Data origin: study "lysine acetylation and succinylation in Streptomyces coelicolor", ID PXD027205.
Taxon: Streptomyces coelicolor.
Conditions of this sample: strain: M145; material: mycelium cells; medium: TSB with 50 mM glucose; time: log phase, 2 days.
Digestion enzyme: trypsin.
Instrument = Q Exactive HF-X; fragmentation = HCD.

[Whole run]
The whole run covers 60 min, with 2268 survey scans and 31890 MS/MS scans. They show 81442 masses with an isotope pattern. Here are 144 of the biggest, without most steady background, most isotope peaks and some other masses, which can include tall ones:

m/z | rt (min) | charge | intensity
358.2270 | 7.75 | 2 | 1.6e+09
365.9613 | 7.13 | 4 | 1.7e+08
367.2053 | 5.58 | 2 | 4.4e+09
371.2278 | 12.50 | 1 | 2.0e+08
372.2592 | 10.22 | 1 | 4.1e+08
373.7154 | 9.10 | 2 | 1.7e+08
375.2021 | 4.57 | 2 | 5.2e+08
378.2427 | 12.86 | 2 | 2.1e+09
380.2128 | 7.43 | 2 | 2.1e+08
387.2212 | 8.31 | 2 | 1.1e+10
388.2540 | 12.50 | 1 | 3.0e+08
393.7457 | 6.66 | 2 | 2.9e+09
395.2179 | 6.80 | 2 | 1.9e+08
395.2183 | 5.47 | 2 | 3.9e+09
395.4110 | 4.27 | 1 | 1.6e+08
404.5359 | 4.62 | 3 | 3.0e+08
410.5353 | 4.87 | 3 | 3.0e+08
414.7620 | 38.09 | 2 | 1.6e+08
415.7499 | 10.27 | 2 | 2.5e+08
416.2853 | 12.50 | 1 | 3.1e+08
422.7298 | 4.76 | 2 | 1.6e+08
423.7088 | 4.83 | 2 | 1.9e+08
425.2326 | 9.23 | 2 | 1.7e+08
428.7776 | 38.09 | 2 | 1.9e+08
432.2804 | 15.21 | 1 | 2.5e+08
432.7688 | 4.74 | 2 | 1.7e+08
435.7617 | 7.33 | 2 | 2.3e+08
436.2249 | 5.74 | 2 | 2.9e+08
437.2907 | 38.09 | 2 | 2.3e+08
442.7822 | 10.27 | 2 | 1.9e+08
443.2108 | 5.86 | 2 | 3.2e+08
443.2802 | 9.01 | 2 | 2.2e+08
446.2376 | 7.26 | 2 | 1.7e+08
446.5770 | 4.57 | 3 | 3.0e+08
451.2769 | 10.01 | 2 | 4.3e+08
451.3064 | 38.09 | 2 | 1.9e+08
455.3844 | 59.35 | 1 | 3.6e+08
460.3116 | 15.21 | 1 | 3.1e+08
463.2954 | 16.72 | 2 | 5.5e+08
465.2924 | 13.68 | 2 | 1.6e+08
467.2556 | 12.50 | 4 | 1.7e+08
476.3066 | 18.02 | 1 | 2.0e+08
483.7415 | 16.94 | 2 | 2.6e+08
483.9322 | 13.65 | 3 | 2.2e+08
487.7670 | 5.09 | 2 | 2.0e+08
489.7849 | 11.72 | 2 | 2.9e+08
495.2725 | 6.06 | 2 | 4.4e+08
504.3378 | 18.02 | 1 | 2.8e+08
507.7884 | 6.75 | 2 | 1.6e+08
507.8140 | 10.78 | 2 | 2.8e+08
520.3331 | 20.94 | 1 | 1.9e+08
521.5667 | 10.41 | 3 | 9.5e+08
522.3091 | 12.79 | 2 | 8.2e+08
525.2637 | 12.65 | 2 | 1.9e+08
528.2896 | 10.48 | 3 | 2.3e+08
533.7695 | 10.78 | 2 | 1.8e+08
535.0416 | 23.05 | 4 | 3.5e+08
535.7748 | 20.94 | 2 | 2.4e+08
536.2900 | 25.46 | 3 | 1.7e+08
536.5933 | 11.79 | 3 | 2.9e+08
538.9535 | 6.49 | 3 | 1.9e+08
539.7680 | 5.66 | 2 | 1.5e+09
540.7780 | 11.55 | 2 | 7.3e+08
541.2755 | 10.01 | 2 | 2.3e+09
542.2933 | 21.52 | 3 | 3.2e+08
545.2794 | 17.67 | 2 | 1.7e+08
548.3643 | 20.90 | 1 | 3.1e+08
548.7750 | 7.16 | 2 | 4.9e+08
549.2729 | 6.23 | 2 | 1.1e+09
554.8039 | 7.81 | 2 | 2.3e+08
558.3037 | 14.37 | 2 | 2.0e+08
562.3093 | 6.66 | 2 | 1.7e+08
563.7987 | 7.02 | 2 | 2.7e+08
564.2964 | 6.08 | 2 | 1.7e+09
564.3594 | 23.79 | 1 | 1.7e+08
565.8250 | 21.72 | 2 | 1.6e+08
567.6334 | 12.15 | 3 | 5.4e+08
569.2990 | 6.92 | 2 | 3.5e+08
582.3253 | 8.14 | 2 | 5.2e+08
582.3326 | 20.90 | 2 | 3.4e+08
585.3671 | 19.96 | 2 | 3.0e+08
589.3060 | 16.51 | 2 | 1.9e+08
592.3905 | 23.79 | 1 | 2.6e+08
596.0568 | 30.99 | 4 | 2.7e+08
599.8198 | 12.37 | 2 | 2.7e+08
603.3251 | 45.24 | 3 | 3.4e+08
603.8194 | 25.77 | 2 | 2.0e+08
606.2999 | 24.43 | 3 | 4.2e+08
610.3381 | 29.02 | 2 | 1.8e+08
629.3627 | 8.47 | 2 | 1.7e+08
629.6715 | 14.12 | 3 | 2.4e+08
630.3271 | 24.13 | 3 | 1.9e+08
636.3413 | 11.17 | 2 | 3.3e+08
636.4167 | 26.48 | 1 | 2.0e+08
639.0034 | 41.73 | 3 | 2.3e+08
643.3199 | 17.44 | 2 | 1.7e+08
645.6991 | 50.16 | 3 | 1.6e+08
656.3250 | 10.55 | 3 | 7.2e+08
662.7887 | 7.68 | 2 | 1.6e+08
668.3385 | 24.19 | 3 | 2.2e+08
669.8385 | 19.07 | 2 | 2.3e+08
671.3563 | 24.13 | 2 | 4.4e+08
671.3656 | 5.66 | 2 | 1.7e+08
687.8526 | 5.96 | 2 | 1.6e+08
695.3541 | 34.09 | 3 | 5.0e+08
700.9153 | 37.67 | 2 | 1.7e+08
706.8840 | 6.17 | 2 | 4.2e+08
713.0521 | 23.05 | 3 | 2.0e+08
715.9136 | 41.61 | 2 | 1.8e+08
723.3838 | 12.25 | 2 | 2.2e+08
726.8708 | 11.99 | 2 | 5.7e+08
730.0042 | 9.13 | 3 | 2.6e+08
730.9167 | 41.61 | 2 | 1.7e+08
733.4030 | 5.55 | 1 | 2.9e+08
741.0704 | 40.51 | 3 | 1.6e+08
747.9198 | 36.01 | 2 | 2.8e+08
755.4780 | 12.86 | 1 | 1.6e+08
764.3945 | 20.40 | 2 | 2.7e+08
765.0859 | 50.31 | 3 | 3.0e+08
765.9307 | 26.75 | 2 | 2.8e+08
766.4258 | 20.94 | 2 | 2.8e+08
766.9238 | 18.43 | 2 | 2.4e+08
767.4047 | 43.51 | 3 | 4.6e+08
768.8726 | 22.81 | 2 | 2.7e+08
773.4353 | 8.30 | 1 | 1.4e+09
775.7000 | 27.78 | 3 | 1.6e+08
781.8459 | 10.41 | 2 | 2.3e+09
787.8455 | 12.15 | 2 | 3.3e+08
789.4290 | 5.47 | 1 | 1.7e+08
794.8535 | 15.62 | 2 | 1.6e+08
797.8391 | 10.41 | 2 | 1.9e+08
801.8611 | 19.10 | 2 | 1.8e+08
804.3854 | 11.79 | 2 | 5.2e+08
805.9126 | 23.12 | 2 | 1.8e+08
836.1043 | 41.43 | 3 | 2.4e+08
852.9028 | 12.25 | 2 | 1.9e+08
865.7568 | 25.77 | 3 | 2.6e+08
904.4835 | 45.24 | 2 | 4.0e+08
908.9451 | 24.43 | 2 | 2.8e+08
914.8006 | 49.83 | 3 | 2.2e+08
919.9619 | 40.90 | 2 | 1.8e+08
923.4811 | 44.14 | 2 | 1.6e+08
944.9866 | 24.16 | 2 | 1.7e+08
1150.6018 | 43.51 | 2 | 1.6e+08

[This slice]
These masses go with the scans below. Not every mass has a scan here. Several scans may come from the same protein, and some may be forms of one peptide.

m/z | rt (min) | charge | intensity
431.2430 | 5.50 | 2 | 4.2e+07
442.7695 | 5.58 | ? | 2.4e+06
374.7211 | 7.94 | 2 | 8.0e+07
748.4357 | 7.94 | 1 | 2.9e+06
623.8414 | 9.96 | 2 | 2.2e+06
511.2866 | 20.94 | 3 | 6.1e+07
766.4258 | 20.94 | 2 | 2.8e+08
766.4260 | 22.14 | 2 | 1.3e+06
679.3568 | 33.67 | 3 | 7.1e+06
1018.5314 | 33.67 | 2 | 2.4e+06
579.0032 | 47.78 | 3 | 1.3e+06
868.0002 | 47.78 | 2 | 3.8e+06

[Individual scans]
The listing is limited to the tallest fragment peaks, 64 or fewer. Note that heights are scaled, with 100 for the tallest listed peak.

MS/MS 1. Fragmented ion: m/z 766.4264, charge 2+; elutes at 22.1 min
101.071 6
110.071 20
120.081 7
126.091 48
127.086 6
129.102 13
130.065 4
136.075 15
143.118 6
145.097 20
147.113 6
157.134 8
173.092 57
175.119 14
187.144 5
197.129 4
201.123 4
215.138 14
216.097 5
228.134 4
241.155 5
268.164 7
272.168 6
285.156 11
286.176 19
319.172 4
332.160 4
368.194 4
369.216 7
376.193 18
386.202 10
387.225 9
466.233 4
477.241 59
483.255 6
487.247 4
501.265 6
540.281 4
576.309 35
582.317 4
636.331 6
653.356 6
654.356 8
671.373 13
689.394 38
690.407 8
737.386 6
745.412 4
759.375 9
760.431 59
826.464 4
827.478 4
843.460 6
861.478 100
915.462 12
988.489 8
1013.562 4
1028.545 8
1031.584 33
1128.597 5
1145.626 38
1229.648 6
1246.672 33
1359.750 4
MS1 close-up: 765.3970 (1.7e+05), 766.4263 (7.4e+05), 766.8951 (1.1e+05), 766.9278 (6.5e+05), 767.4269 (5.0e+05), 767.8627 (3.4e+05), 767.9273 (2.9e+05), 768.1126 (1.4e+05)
Annotation:
175.119 → y1 +R
319.172 → y3 +GS
376.193 → y4 +G
477.241 → y5 +T
576.309 → y6 +V
689.394 → y7 +L
760.431 → y8 +A
861.478 → y9 +T
1031.584 → y10 +K(ac)
1145.626 → y11 +N
1246.672 → y12 +T
1359.750 → y13 +L
173.092 → b2 +TA
286.176 → b3 +L
387.225 → b4 +T
501.265 → b5 +N
671.373 → b6 +K(ac)
843.460 → b8 +TA
1128.597 → y11-NH3
1229.648 → y12-NH3
268.164 → b3-H2O
369.216 → b4-H2O
483.255 → b5-H2O
653.356 → b6-H2O
145.097 → a2
187.144 → int. LT-CO
197.129 → int. LT-H2O
201.123 → int. VT
215.138 → int. LT
216.097 → int. TN
285.156 → int. NK(ac)
368.194 → int. TNK(ac)-H2O
386.202 → int. TNK(ac)
487.247 → int. TNK(ac)T
126.091 → imm K(ac)-NH3
143.118 → imm K(ac)
Assignment: TALTNK(ac)TALVTGGSR
Confidence: 0.99
Lower-ranked matches: n/a

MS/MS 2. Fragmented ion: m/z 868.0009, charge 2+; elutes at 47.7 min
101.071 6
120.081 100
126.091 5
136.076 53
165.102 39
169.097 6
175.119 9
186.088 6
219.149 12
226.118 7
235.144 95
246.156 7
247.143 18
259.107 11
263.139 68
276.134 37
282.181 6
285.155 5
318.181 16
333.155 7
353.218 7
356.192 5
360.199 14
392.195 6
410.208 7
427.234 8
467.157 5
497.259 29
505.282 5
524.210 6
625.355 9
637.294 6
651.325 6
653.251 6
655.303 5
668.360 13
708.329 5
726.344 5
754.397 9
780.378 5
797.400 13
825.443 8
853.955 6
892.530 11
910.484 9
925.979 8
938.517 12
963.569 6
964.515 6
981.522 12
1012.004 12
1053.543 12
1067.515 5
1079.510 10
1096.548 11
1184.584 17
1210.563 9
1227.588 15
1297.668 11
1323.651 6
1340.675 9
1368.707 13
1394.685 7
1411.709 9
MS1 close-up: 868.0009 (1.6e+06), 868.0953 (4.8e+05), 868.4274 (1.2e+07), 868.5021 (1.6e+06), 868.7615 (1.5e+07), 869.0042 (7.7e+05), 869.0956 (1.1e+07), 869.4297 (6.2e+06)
Annotation:
892.530 → y7
963.569 → y8 +A
247.143 → b2 +VF
318.181 → b3 +A
219.149 → a2
101.071 → imm Q
120.081 → imm F
126.091 → imm K(ac)-NH3
Assignment: VFAVNAK(ac)APFFIIQK
Confidence: 0.85
Lower-ranked matches: none of these 0.15

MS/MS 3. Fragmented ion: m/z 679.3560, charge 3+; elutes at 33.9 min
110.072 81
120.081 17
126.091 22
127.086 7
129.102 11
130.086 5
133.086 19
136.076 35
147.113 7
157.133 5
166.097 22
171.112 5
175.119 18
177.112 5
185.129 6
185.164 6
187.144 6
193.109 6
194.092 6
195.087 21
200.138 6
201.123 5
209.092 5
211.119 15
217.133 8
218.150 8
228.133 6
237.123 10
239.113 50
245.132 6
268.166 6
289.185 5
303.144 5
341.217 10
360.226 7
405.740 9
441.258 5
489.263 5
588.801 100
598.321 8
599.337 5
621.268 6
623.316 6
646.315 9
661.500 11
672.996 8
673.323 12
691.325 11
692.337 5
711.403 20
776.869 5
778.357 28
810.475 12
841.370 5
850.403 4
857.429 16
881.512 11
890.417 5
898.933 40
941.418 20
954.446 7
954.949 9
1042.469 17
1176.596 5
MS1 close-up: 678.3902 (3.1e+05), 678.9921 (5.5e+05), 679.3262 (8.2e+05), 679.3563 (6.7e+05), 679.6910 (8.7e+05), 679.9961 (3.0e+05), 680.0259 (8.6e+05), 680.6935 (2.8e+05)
Annotation:
147.113 → y1 +K
218.150 → y2 +A
289.185 → y3 +A
360.226 → y4 +A
489.263 → y5 +E
691.325 → y7 +SD
778.357 → y8 +S
941.418 → y9 +Y
1042.469 → y10 +T
171.112 → b2 +LG
341.217 → b3 +K(ac)
598.321 → b6 +EGA
711.403 → b7 +L
810.475 → b8 +V
405.740 → b8++
881.512 → b9 +A
441.258 → b9++
129.102 → y1-H2O
130.086 → y1-NH3
200.138 → y2-H2O
201.123 → y2-NH3
673.323 → y7-H2O
126.091 → imm K(ac)-NH3
136.076 → imm Y
Assignment: LGK(ac)EGALVALTYSSDEAAAK
Confidence: 0.99
Lower-ranked matches: n/a

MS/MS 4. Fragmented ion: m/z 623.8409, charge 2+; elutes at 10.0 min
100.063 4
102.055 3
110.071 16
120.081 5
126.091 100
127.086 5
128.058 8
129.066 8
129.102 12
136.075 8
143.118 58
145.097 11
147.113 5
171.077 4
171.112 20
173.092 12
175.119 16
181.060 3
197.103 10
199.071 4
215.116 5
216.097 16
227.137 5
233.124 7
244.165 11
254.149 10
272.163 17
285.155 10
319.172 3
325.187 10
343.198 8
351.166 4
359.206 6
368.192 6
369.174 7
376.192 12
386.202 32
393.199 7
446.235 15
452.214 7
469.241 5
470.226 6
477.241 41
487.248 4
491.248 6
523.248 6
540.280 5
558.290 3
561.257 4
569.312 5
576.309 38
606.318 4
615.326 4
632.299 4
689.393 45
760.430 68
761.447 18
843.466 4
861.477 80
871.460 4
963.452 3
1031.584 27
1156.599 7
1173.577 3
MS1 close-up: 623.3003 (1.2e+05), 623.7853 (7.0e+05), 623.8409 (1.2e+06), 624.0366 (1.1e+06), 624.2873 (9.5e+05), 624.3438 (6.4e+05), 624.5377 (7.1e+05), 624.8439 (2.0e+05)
Relative to scan 1, the neutral mass is about 285.17 Da lighter. Recurring here: scan 1's y3, y4, y5, y6, y7, y8, y9 and y10. Moved by the same mass: scan 1's b5 to 216.097 (b2 here), b6 to 386.202 (b3 here), b8 to 558.290 (b5 here).
Annotation:
175.119 → y1 +R
319.172 → y3 +GS
376.192 → y4 +G
477.241 → y5 +T
576.309 → y6 +V
689.393 → y7 +L
760.430 → y8 +A
861.477 → y9 +T
1031.584 → y10 +K(ac)
216.097 → b2 +TN
386.202 → b3 +K(ac)
487.248 → b4 +T
558.290 → b5 +A
843.466 → y9-H2O
199.071 → b2-NH3
368.192 → b3-H2O
369.174 → b3-NH3
469.241 → b4-H2O
470.226 → b4-NH3
540.280 → b5-H2O
615.326 → precursor-NH3++
145.097 → int. TA-CO
173.092 → int. TA
285.155 → int. NK(ac)
325.187 → int. K(ac)TA-H2O
343.198 → int. K(ac)TA
126.091 → imm K(ac)-NH3
143.118 → imm K(ac)
Assignment: TNK(ac)TALVTGGSR
Confidence: 0.99
Lower-ranked matches: n/a

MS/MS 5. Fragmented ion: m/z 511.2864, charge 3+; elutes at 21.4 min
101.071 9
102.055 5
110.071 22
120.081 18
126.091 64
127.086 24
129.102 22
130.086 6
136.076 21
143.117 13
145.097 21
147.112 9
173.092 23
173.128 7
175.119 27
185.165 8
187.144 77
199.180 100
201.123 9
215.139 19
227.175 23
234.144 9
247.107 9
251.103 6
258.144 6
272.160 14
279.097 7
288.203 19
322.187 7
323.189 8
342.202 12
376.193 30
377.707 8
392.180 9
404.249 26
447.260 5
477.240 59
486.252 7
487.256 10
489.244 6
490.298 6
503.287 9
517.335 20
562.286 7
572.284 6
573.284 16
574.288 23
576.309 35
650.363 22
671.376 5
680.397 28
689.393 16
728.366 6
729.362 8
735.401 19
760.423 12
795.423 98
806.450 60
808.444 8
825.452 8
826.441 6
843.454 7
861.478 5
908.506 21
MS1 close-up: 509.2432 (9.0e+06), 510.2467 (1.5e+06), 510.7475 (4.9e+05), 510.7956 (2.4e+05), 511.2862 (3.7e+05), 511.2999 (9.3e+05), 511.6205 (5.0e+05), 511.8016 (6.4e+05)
Same neutral mass as scan 1, in a different charge state. Shared peaks include that scan's b8, y1, y4, y5, y6, y7, y8 and y9.
Annotation:
175.119 → y1 +R
376.193 → y4 +GGS
477.240 → y5 +T
576.309 → y6 +V
689.393 → y7 +L
760.423 → y8 +A
861.478 → y9 +T
173.092 → b2 +TA
671.376 → b6
843.454 → b8 +TA
377.707 → b7-H2O++
825.452 → b8-H2O
145.097 → a2
258.144 → int. VTG
126.091 → imm K(ac)-NH3
143.117 → imm K(ac)
Assignment: TALTNK(ac)TALVTGGSR
Confidence: 0.99
Lower-ranked matches: n/a

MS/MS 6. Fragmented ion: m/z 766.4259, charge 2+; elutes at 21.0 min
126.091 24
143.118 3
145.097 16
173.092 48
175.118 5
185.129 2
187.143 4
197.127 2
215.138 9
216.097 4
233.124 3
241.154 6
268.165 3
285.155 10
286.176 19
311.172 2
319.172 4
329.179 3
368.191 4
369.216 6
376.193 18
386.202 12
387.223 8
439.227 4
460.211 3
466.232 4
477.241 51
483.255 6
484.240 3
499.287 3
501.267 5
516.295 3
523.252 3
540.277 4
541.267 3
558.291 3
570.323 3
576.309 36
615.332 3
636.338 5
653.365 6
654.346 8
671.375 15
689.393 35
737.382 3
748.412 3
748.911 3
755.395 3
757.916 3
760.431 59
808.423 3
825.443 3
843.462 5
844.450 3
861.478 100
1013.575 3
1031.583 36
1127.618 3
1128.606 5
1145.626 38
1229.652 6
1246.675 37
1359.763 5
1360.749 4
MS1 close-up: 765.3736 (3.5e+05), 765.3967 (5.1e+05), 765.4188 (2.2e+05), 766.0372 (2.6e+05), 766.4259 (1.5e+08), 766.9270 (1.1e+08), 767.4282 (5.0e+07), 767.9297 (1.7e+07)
Same neutral mass as scan 5, in a different charge state and at about the same time. Recurring here: scan 5's b8, y1, y4, y5, y6, y7, y8 and y9.
Annotation:
175.118 → y1 +R
319.172 → y3 +GS
376.193 → y4 +G
477.241 → y5 +T
576.309 → y6 +V
689.393 → y7 +L
760.431 → y8 +A
861.478 → y9 +T
1031.583 → y10 +K(ac)
516.295 → y10++
1145.626 → y11 +N
1246.675 → y12 +T
1359.763 → y13 +L
173.092 → b2 +TA
286.176 → b3 +L
387.223 → b4 +T
501.267 → b5 +N
671.375 → b6 +K(ac)
843.462 → b8 +TA
460.211 → y5-NH3
844.450 → y9-NH3
1013.575 → y10-H2O
1127.618 → y11-H2O
1128.606 → y11-NH3
1229.652 → y12-NH3
615.332 → y12-NH3++
268.165 → b3-H2O
369.216 → b4-H2O
483.255 → b5-H2O
484.240 → b5-NH3
653.365 → b6-H2O
654.346 → b6-NH3
755.395 → b7-NH3
825.443 → b8-H2O
570.323 → b11-NH3++
145.097 → a2
757.916 → precursor-NH3++
185.129 → int. AL
187.143 → int. LT-CO
197.127 → int. LT-H2O
215.138 → int. LT
216.097 → int. TN
285.155 → int. NK(ac)
311.172 → int. LTN-H2O
329.179 → int. LTN
368.191 → int. TNK(ac)-H2O
386.202 → int. TNK(ac)
499.287 → int. LTNK(ac)
126.091 → imm K(ac)-NH3
143.118 → imm K(ac)
Assignment: TALTNK(ac)TALVTGGSR
Confidence: 0.99
Lower-ranked matches: n/a

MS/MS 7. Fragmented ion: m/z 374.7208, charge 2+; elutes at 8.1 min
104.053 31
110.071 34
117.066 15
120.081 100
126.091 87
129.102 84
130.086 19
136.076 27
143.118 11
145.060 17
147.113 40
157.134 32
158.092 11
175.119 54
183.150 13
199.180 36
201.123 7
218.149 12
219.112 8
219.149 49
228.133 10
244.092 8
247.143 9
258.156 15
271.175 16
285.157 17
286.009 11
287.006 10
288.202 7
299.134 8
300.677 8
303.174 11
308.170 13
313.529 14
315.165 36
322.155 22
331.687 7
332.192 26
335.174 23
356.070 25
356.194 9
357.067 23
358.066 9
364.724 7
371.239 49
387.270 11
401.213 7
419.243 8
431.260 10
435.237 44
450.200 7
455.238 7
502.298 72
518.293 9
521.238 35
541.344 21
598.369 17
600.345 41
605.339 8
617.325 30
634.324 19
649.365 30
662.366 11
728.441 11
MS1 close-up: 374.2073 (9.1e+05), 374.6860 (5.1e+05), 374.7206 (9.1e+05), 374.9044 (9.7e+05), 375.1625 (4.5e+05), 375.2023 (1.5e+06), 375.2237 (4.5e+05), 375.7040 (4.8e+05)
Annotation:
147.113 → y1 +K
218.149 → y2 +A
332.192 → y3 +N
431.260 → y4 +V
502.298 → y5 +A
649.365 → y6 +F
247.143 → b2 +VF
129.102 → y1-H2O
130.086 → y1-NH3
201.123 → y2-NH3
315.165 → y3-NH3
219.149 → a2
285.157 → int. AVN
356.194 → int. AVNA
120.081 → imm F
Assignment: VFAVNAK
Confidence: 0.98
Lower-ranked matches: n/a

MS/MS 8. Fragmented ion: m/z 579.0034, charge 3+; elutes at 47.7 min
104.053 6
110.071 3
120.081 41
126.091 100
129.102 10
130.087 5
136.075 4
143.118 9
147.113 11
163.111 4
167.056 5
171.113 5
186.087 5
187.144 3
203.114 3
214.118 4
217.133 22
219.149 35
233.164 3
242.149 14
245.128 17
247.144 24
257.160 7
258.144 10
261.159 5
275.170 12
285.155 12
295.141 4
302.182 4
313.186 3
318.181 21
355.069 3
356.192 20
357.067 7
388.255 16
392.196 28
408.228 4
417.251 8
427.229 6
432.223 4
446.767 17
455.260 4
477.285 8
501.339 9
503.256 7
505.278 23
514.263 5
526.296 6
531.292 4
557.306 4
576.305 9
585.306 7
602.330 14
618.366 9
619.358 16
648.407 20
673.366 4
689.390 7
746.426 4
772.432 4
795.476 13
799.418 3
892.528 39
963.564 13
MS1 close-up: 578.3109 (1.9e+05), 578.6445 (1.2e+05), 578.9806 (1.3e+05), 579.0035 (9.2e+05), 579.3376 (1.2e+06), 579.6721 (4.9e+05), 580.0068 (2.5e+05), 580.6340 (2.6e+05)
Same neutral mass as scan 2, in a different charge state and at about the same time. Shared peaks include scan 2's b2, b3, y7 and y8.
Annotation:
147.113 → y1 +K
275.170 → y2 +Q
388.255 → y3 +I
501.339 → y4 +I
648.407 → y5 +F
795.476 → y6 +F
892.528 → y7 +P
446.767 → y7++
963.564 → y8 +A
247.144 → b2 +VF
318.181 → b3 +A
417.251 → b4 +V
531.292 → b5 +N
602.330 → b6 +A
772.432 → b7 +K(ac)
129.102 → y1-H2O
130.087 → y1-NH3
257.160 → y2-H2O
258.144 → y2-NH3
514.263 → b5-NH3
585.306 → b6-NH3
219.149 → a2
171.113 → int. AV
186.087 → int. NA
214.118 → int. VN
217.133 → int. PF-CO
233.164 → int. FI-CO
242.149 → int. AK(ac)
245.128 → int. PF
261.159 → int. FI
285.155 → int. AVN
295.141 → int. FF
313.186 → int. AK(ac)A
356.192 → int. NAK(ac)
392.196 → int. PFF
408.228 → int. FFI
427.229 → int. NAK(ac)A
432.223 → int. FAVN
455.260 → int. VNAK(ac)
505.278 → int. PFFI
618.366 → int. PFFII
746.426 → int. PFFIIQ
120.081 → imm F
126.091 → imm K(ac)-NH3
143.118 → imm K(ac)
Assignment: VFAVNAK(ac)APFFIIQK
Confidence: 0.99
Lower-ranked matches: n/a

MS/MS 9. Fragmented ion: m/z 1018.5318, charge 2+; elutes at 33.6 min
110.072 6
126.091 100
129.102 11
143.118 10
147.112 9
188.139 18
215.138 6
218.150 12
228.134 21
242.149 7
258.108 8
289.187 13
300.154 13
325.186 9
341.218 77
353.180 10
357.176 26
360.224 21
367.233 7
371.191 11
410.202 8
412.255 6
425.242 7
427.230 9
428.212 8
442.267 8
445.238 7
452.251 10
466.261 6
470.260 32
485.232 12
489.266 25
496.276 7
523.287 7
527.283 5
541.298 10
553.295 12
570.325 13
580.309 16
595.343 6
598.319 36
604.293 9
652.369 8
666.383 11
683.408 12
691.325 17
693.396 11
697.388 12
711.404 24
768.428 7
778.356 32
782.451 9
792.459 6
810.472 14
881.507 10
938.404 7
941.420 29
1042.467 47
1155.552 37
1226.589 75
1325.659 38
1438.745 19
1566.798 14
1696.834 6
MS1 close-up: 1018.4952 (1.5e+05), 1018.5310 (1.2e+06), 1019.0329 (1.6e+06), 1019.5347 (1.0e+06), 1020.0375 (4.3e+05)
Same neutral mass as scan 3, in a different charge state and at about the same time. Recurring here: scan 3's y2, y3, y4, y5, y7, y8, y9 and y10.
Annotation:
147.112 → y1 +K
218.150 → y2 +A
289.187 → y3 +A
360.224 → y4 +A
489.266 → y5 +E
604.293 → y6 +D
691.325 → y7 +S
778.356 → y8 +S
941.420 → y9 +Y
1042.467 → y10 +T
1155.552 → y11 +L
1226.589 → y12 +A
1325.659 → y13 +V
1438.745 → y14 +L
1566.798 → y16 +GA
341.218 → b3 +LGK(ac)
470.260 → b4 +E
527.283 → b5 +G
598.319 → b6 +A
711.404 → b7 +L
810.472 → b8 +V
881.507 → b9 +A
129.102 → y1-H2O
452.251 → b4-H2O
580.309 → b6-H2O
693.396 → b7-H2O
792.459 → b8-H2O
143.118 → a2
442.267 → a4
570.325 → a6
683.408 → a7
215.138 → int. LT
228.134 → int. GK(ac)
242.149 → int. GAL
258.108 → int. EGA
300.154 → int. K(ac)E
357.176 → int. GK(ac)E
371.191 → int. EGAL
428.212 → int. K(ac)EGA
126.091 → imm K(ac)-NH3
Assignment: LGK(ac)EGALVALTYSSDEAAAK
Confidence: 0.99
Lower-ranked matches: n/a

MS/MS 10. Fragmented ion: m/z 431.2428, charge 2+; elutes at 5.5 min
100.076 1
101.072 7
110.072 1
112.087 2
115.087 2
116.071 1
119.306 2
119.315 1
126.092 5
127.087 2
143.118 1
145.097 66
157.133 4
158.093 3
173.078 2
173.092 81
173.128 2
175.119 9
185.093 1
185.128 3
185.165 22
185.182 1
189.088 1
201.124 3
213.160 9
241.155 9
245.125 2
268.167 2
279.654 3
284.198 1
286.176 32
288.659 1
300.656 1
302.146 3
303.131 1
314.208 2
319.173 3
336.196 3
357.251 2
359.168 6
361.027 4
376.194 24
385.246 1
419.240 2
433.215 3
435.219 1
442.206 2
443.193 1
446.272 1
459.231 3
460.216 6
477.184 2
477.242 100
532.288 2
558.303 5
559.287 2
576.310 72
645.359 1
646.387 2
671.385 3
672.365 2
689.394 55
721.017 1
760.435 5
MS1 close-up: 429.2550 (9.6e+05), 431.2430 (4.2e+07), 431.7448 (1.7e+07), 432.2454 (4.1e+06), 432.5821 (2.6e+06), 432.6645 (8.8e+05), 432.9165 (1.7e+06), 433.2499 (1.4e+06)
Against scan 4, this peptide measures about 385.20 Da lighter. Recurring here: scan 4's y1, y3, y4, y5, y6, y7 and y8. Shifted by that mass: scan 4's b5 to 173.092 (b2 here).
Annotation:
175.119 → y1 +R
319.173 → y3 +GS
376.194 → y4 +G
477.242 → y5 +T
576.310 → y6 +V
288.659 → y6++
689.394 → y7 +L
760.435 → y8 +A
173.092 → b2 +TA
286.176 → b3 +L
385.246 → b4 +V
158.093 → y1-NH3
245.125 → y2-NH3
302.146 → y3-NH3
359.168 → y4-NH3
459.231 → y5-H2O
460.216 → y5-NH3
558.303 → y6-H2O
559.287 → y6-NH3
279.654 → y6-H2O++
671.385 → y7-H2O
672.365 → y7-NH3
336.196 → y7-H2O++
268.167 → b3-H2O
145.097 → a2
357.251 → a4
157.133 → int. AL-CO
173.128 → int. VT-CO
185.128 → int. AL
185.165 → int. LV-CO
201.124 → int. VT
213.160 → int. LV
284.198 → int. ALV
303.131 → int. TGGS
314.208 → int. LVT
112.087 → imm R-NH3
Assignment: TALVTGGSR
Confidence: 0.99
Lower-ranked matches: n/a

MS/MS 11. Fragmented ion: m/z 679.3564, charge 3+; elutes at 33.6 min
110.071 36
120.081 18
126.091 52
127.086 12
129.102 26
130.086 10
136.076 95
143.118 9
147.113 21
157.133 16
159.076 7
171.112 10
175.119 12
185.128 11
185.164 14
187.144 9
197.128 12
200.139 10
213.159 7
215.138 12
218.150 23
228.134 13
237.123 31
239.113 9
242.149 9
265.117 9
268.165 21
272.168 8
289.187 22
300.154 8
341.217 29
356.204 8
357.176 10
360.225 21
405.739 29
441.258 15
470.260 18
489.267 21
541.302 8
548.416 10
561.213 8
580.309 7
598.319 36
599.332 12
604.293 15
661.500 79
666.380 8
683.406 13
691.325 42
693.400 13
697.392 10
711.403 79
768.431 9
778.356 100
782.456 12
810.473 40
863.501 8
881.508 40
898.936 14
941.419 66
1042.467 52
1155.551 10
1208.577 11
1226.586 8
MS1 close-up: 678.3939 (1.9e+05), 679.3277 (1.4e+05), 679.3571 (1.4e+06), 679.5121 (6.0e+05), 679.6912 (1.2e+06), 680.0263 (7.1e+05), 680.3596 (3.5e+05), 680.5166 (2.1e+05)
Same precursor as scan 3 and at about the same time. The peaks in common include that scan's y2, y3, y4, y5, y7, y8, y9 and y10.
Annotation:
147.113 → y1 +K
218.150 → y2 +A
289.187 → y3 +A
360.225 → y4 +A
489.267 → y5 +E
604.293 → y6 +D
691.325 → y7 +S
778.356 → y8 +S
941.419 → y9 +Y
1042.467 → y10 +T
1155.551 → y11 +L
1226.586 → y12 +A
171.112 → b2 +LG
341.217 → b3 +K(ac)
470.260 → b4 +E
598.319 → b6 +GA
711.403 → b7 +L
356.204 → b7++
810.473 → b8 +V
405.739 → b8++
881.508 → b9 +A
441.258 → b9++
129.102 → y1-H2O
130.086 → y1-NH3
200.139 → y2-H2O
1208.577 → y12-H2O
580.309 → b6-H2O
863.501 → b9-H2O
143.118 → a2
683.406 → a7
157.133 → int. AL-CO
185.128 → int. AL
185.164 → int. LV-CO
187.144 → int. LT-CO
197.128 → int. LT-H2O
213.159 → int. LV
215.138 → int. LT
228.134 → int. GK(ac)
237.123 → int. TY-CO
242.149 → int. GAL
265.117 → int. TY
300.154 → int. K(ac)E
357.176 → int. GK(ac)E
126.091 → imm K(ac)-NH3
136.076 → imm Y
Assignment: LGK(ac)EGALVALTYSSDEAAAK
Confidence: 0.98
Lower-ranked matches: n/a

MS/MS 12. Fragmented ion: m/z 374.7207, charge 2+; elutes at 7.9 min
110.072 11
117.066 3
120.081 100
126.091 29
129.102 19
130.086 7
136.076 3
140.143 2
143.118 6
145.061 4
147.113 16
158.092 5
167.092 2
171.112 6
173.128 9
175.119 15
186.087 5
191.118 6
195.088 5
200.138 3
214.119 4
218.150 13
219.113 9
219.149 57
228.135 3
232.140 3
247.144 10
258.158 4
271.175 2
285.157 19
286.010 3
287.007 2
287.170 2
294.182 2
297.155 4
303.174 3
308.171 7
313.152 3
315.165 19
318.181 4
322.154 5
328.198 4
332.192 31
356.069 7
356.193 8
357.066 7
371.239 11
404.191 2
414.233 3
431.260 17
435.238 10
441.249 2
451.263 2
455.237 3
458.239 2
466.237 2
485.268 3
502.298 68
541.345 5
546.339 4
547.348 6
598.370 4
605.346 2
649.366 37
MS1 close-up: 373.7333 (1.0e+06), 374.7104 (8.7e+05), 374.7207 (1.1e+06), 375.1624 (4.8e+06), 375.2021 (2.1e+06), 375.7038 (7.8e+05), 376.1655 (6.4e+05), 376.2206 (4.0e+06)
Same precursor as scan 7 and at about the same time. The peaks in common include scan 7's b2, y1, y2, y3, y4, y5 and y6.
Annotation:
147.113 → y1 +K
218.150 → y2 +A
332.192 → y3 +N
431.260 → y4 +V
502.298 → y5 +A
649.366 → y6 +F
247.144 → b2 +VF
318.181 → b3 +A
129.102 → y1-H2O
130.086 → y1-NH3
200.138 → y2-H2O
315.165 → y3-NH3
414.233 → y4-NH3
485.268 → y5-NH3
219.149 → a2
143.118 → int. AV-CO
158.092 → int. NA-CO
171.112 → int. AV
186.087 → int. NA
191.118 → int. FA-CO
214.119 → int. VN
219.113 → int. FA
285.157 → int. AVN
356.193 → int. AVNA
120.081 → imm F
Assignment: VFAVNAK
Confidence: 0.98
Lower-ranked matches: n/a

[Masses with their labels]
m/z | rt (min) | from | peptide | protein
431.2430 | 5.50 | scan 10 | TALVTGGSR | 3-oxoacyl-[acyl-carrier protein] reductase (Q93S07)
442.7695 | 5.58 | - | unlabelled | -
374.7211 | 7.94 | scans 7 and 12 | VFAVNAK | 3-oxoacyl-[acyl-carrier protein] reductase (Q93S07)
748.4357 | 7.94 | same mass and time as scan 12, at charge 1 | VFAVNAK | 3-oxoacyl-[acyl-carrier protein] reductase (Q93S07)
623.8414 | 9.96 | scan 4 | TNK(ac)TALVTGGSR | 3-oxoacyl-[acyl-carrier protein] reductase (Q93S07)
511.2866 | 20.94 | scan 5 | TALTNK(ac)TALVTGGSR | 3-oxoacyl-[acyl-carrier protein] reductase (Q93S07)
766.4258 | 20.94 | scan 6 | TALTNK(ac)TALVTGGSR | 3-oxoacyl-[acyl-carrier protein] reductase (Q93S07)
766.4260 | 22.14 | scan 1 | TALTNK(ac)TALVTGGSR | 3-oxoacyl-[acyl-carrier protein] reductase (Q93S07)
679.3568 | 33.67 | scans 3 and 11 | LGK(ac)EGALVALTYSSDEAAAK | 3-oxoacyl-[acyl-carrier protein] reductase (Q93S07)
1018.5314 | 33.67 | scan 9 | LGK(ac)EGALVALTYSSDEAAAK | 3-oxoacyl-[acyl-carrier protein] reductase (Q93S07)
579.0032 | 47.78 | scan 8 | VFAVNAK(ac)APFFIIQK | 3-oxoacyl-[acyl-carrier protein] reductase (Q93S07)
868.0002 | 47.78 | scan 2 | VFAVNAK(ac)APFFIIQK | 3-oxoacyl-[acyl-carrier protein] reductase (Q93S07)

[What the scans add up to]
- Scans 1, 2, 3, 4, 5, 6, 7, 8, 9, 10, 11 and 12: 6 peptides of 3-oxoacyl-[acyl-carrier protein] reductase (SCO6282, Q93S07). These scans cover residues 11-25, 35-54 and 127-141 of its 265 residues.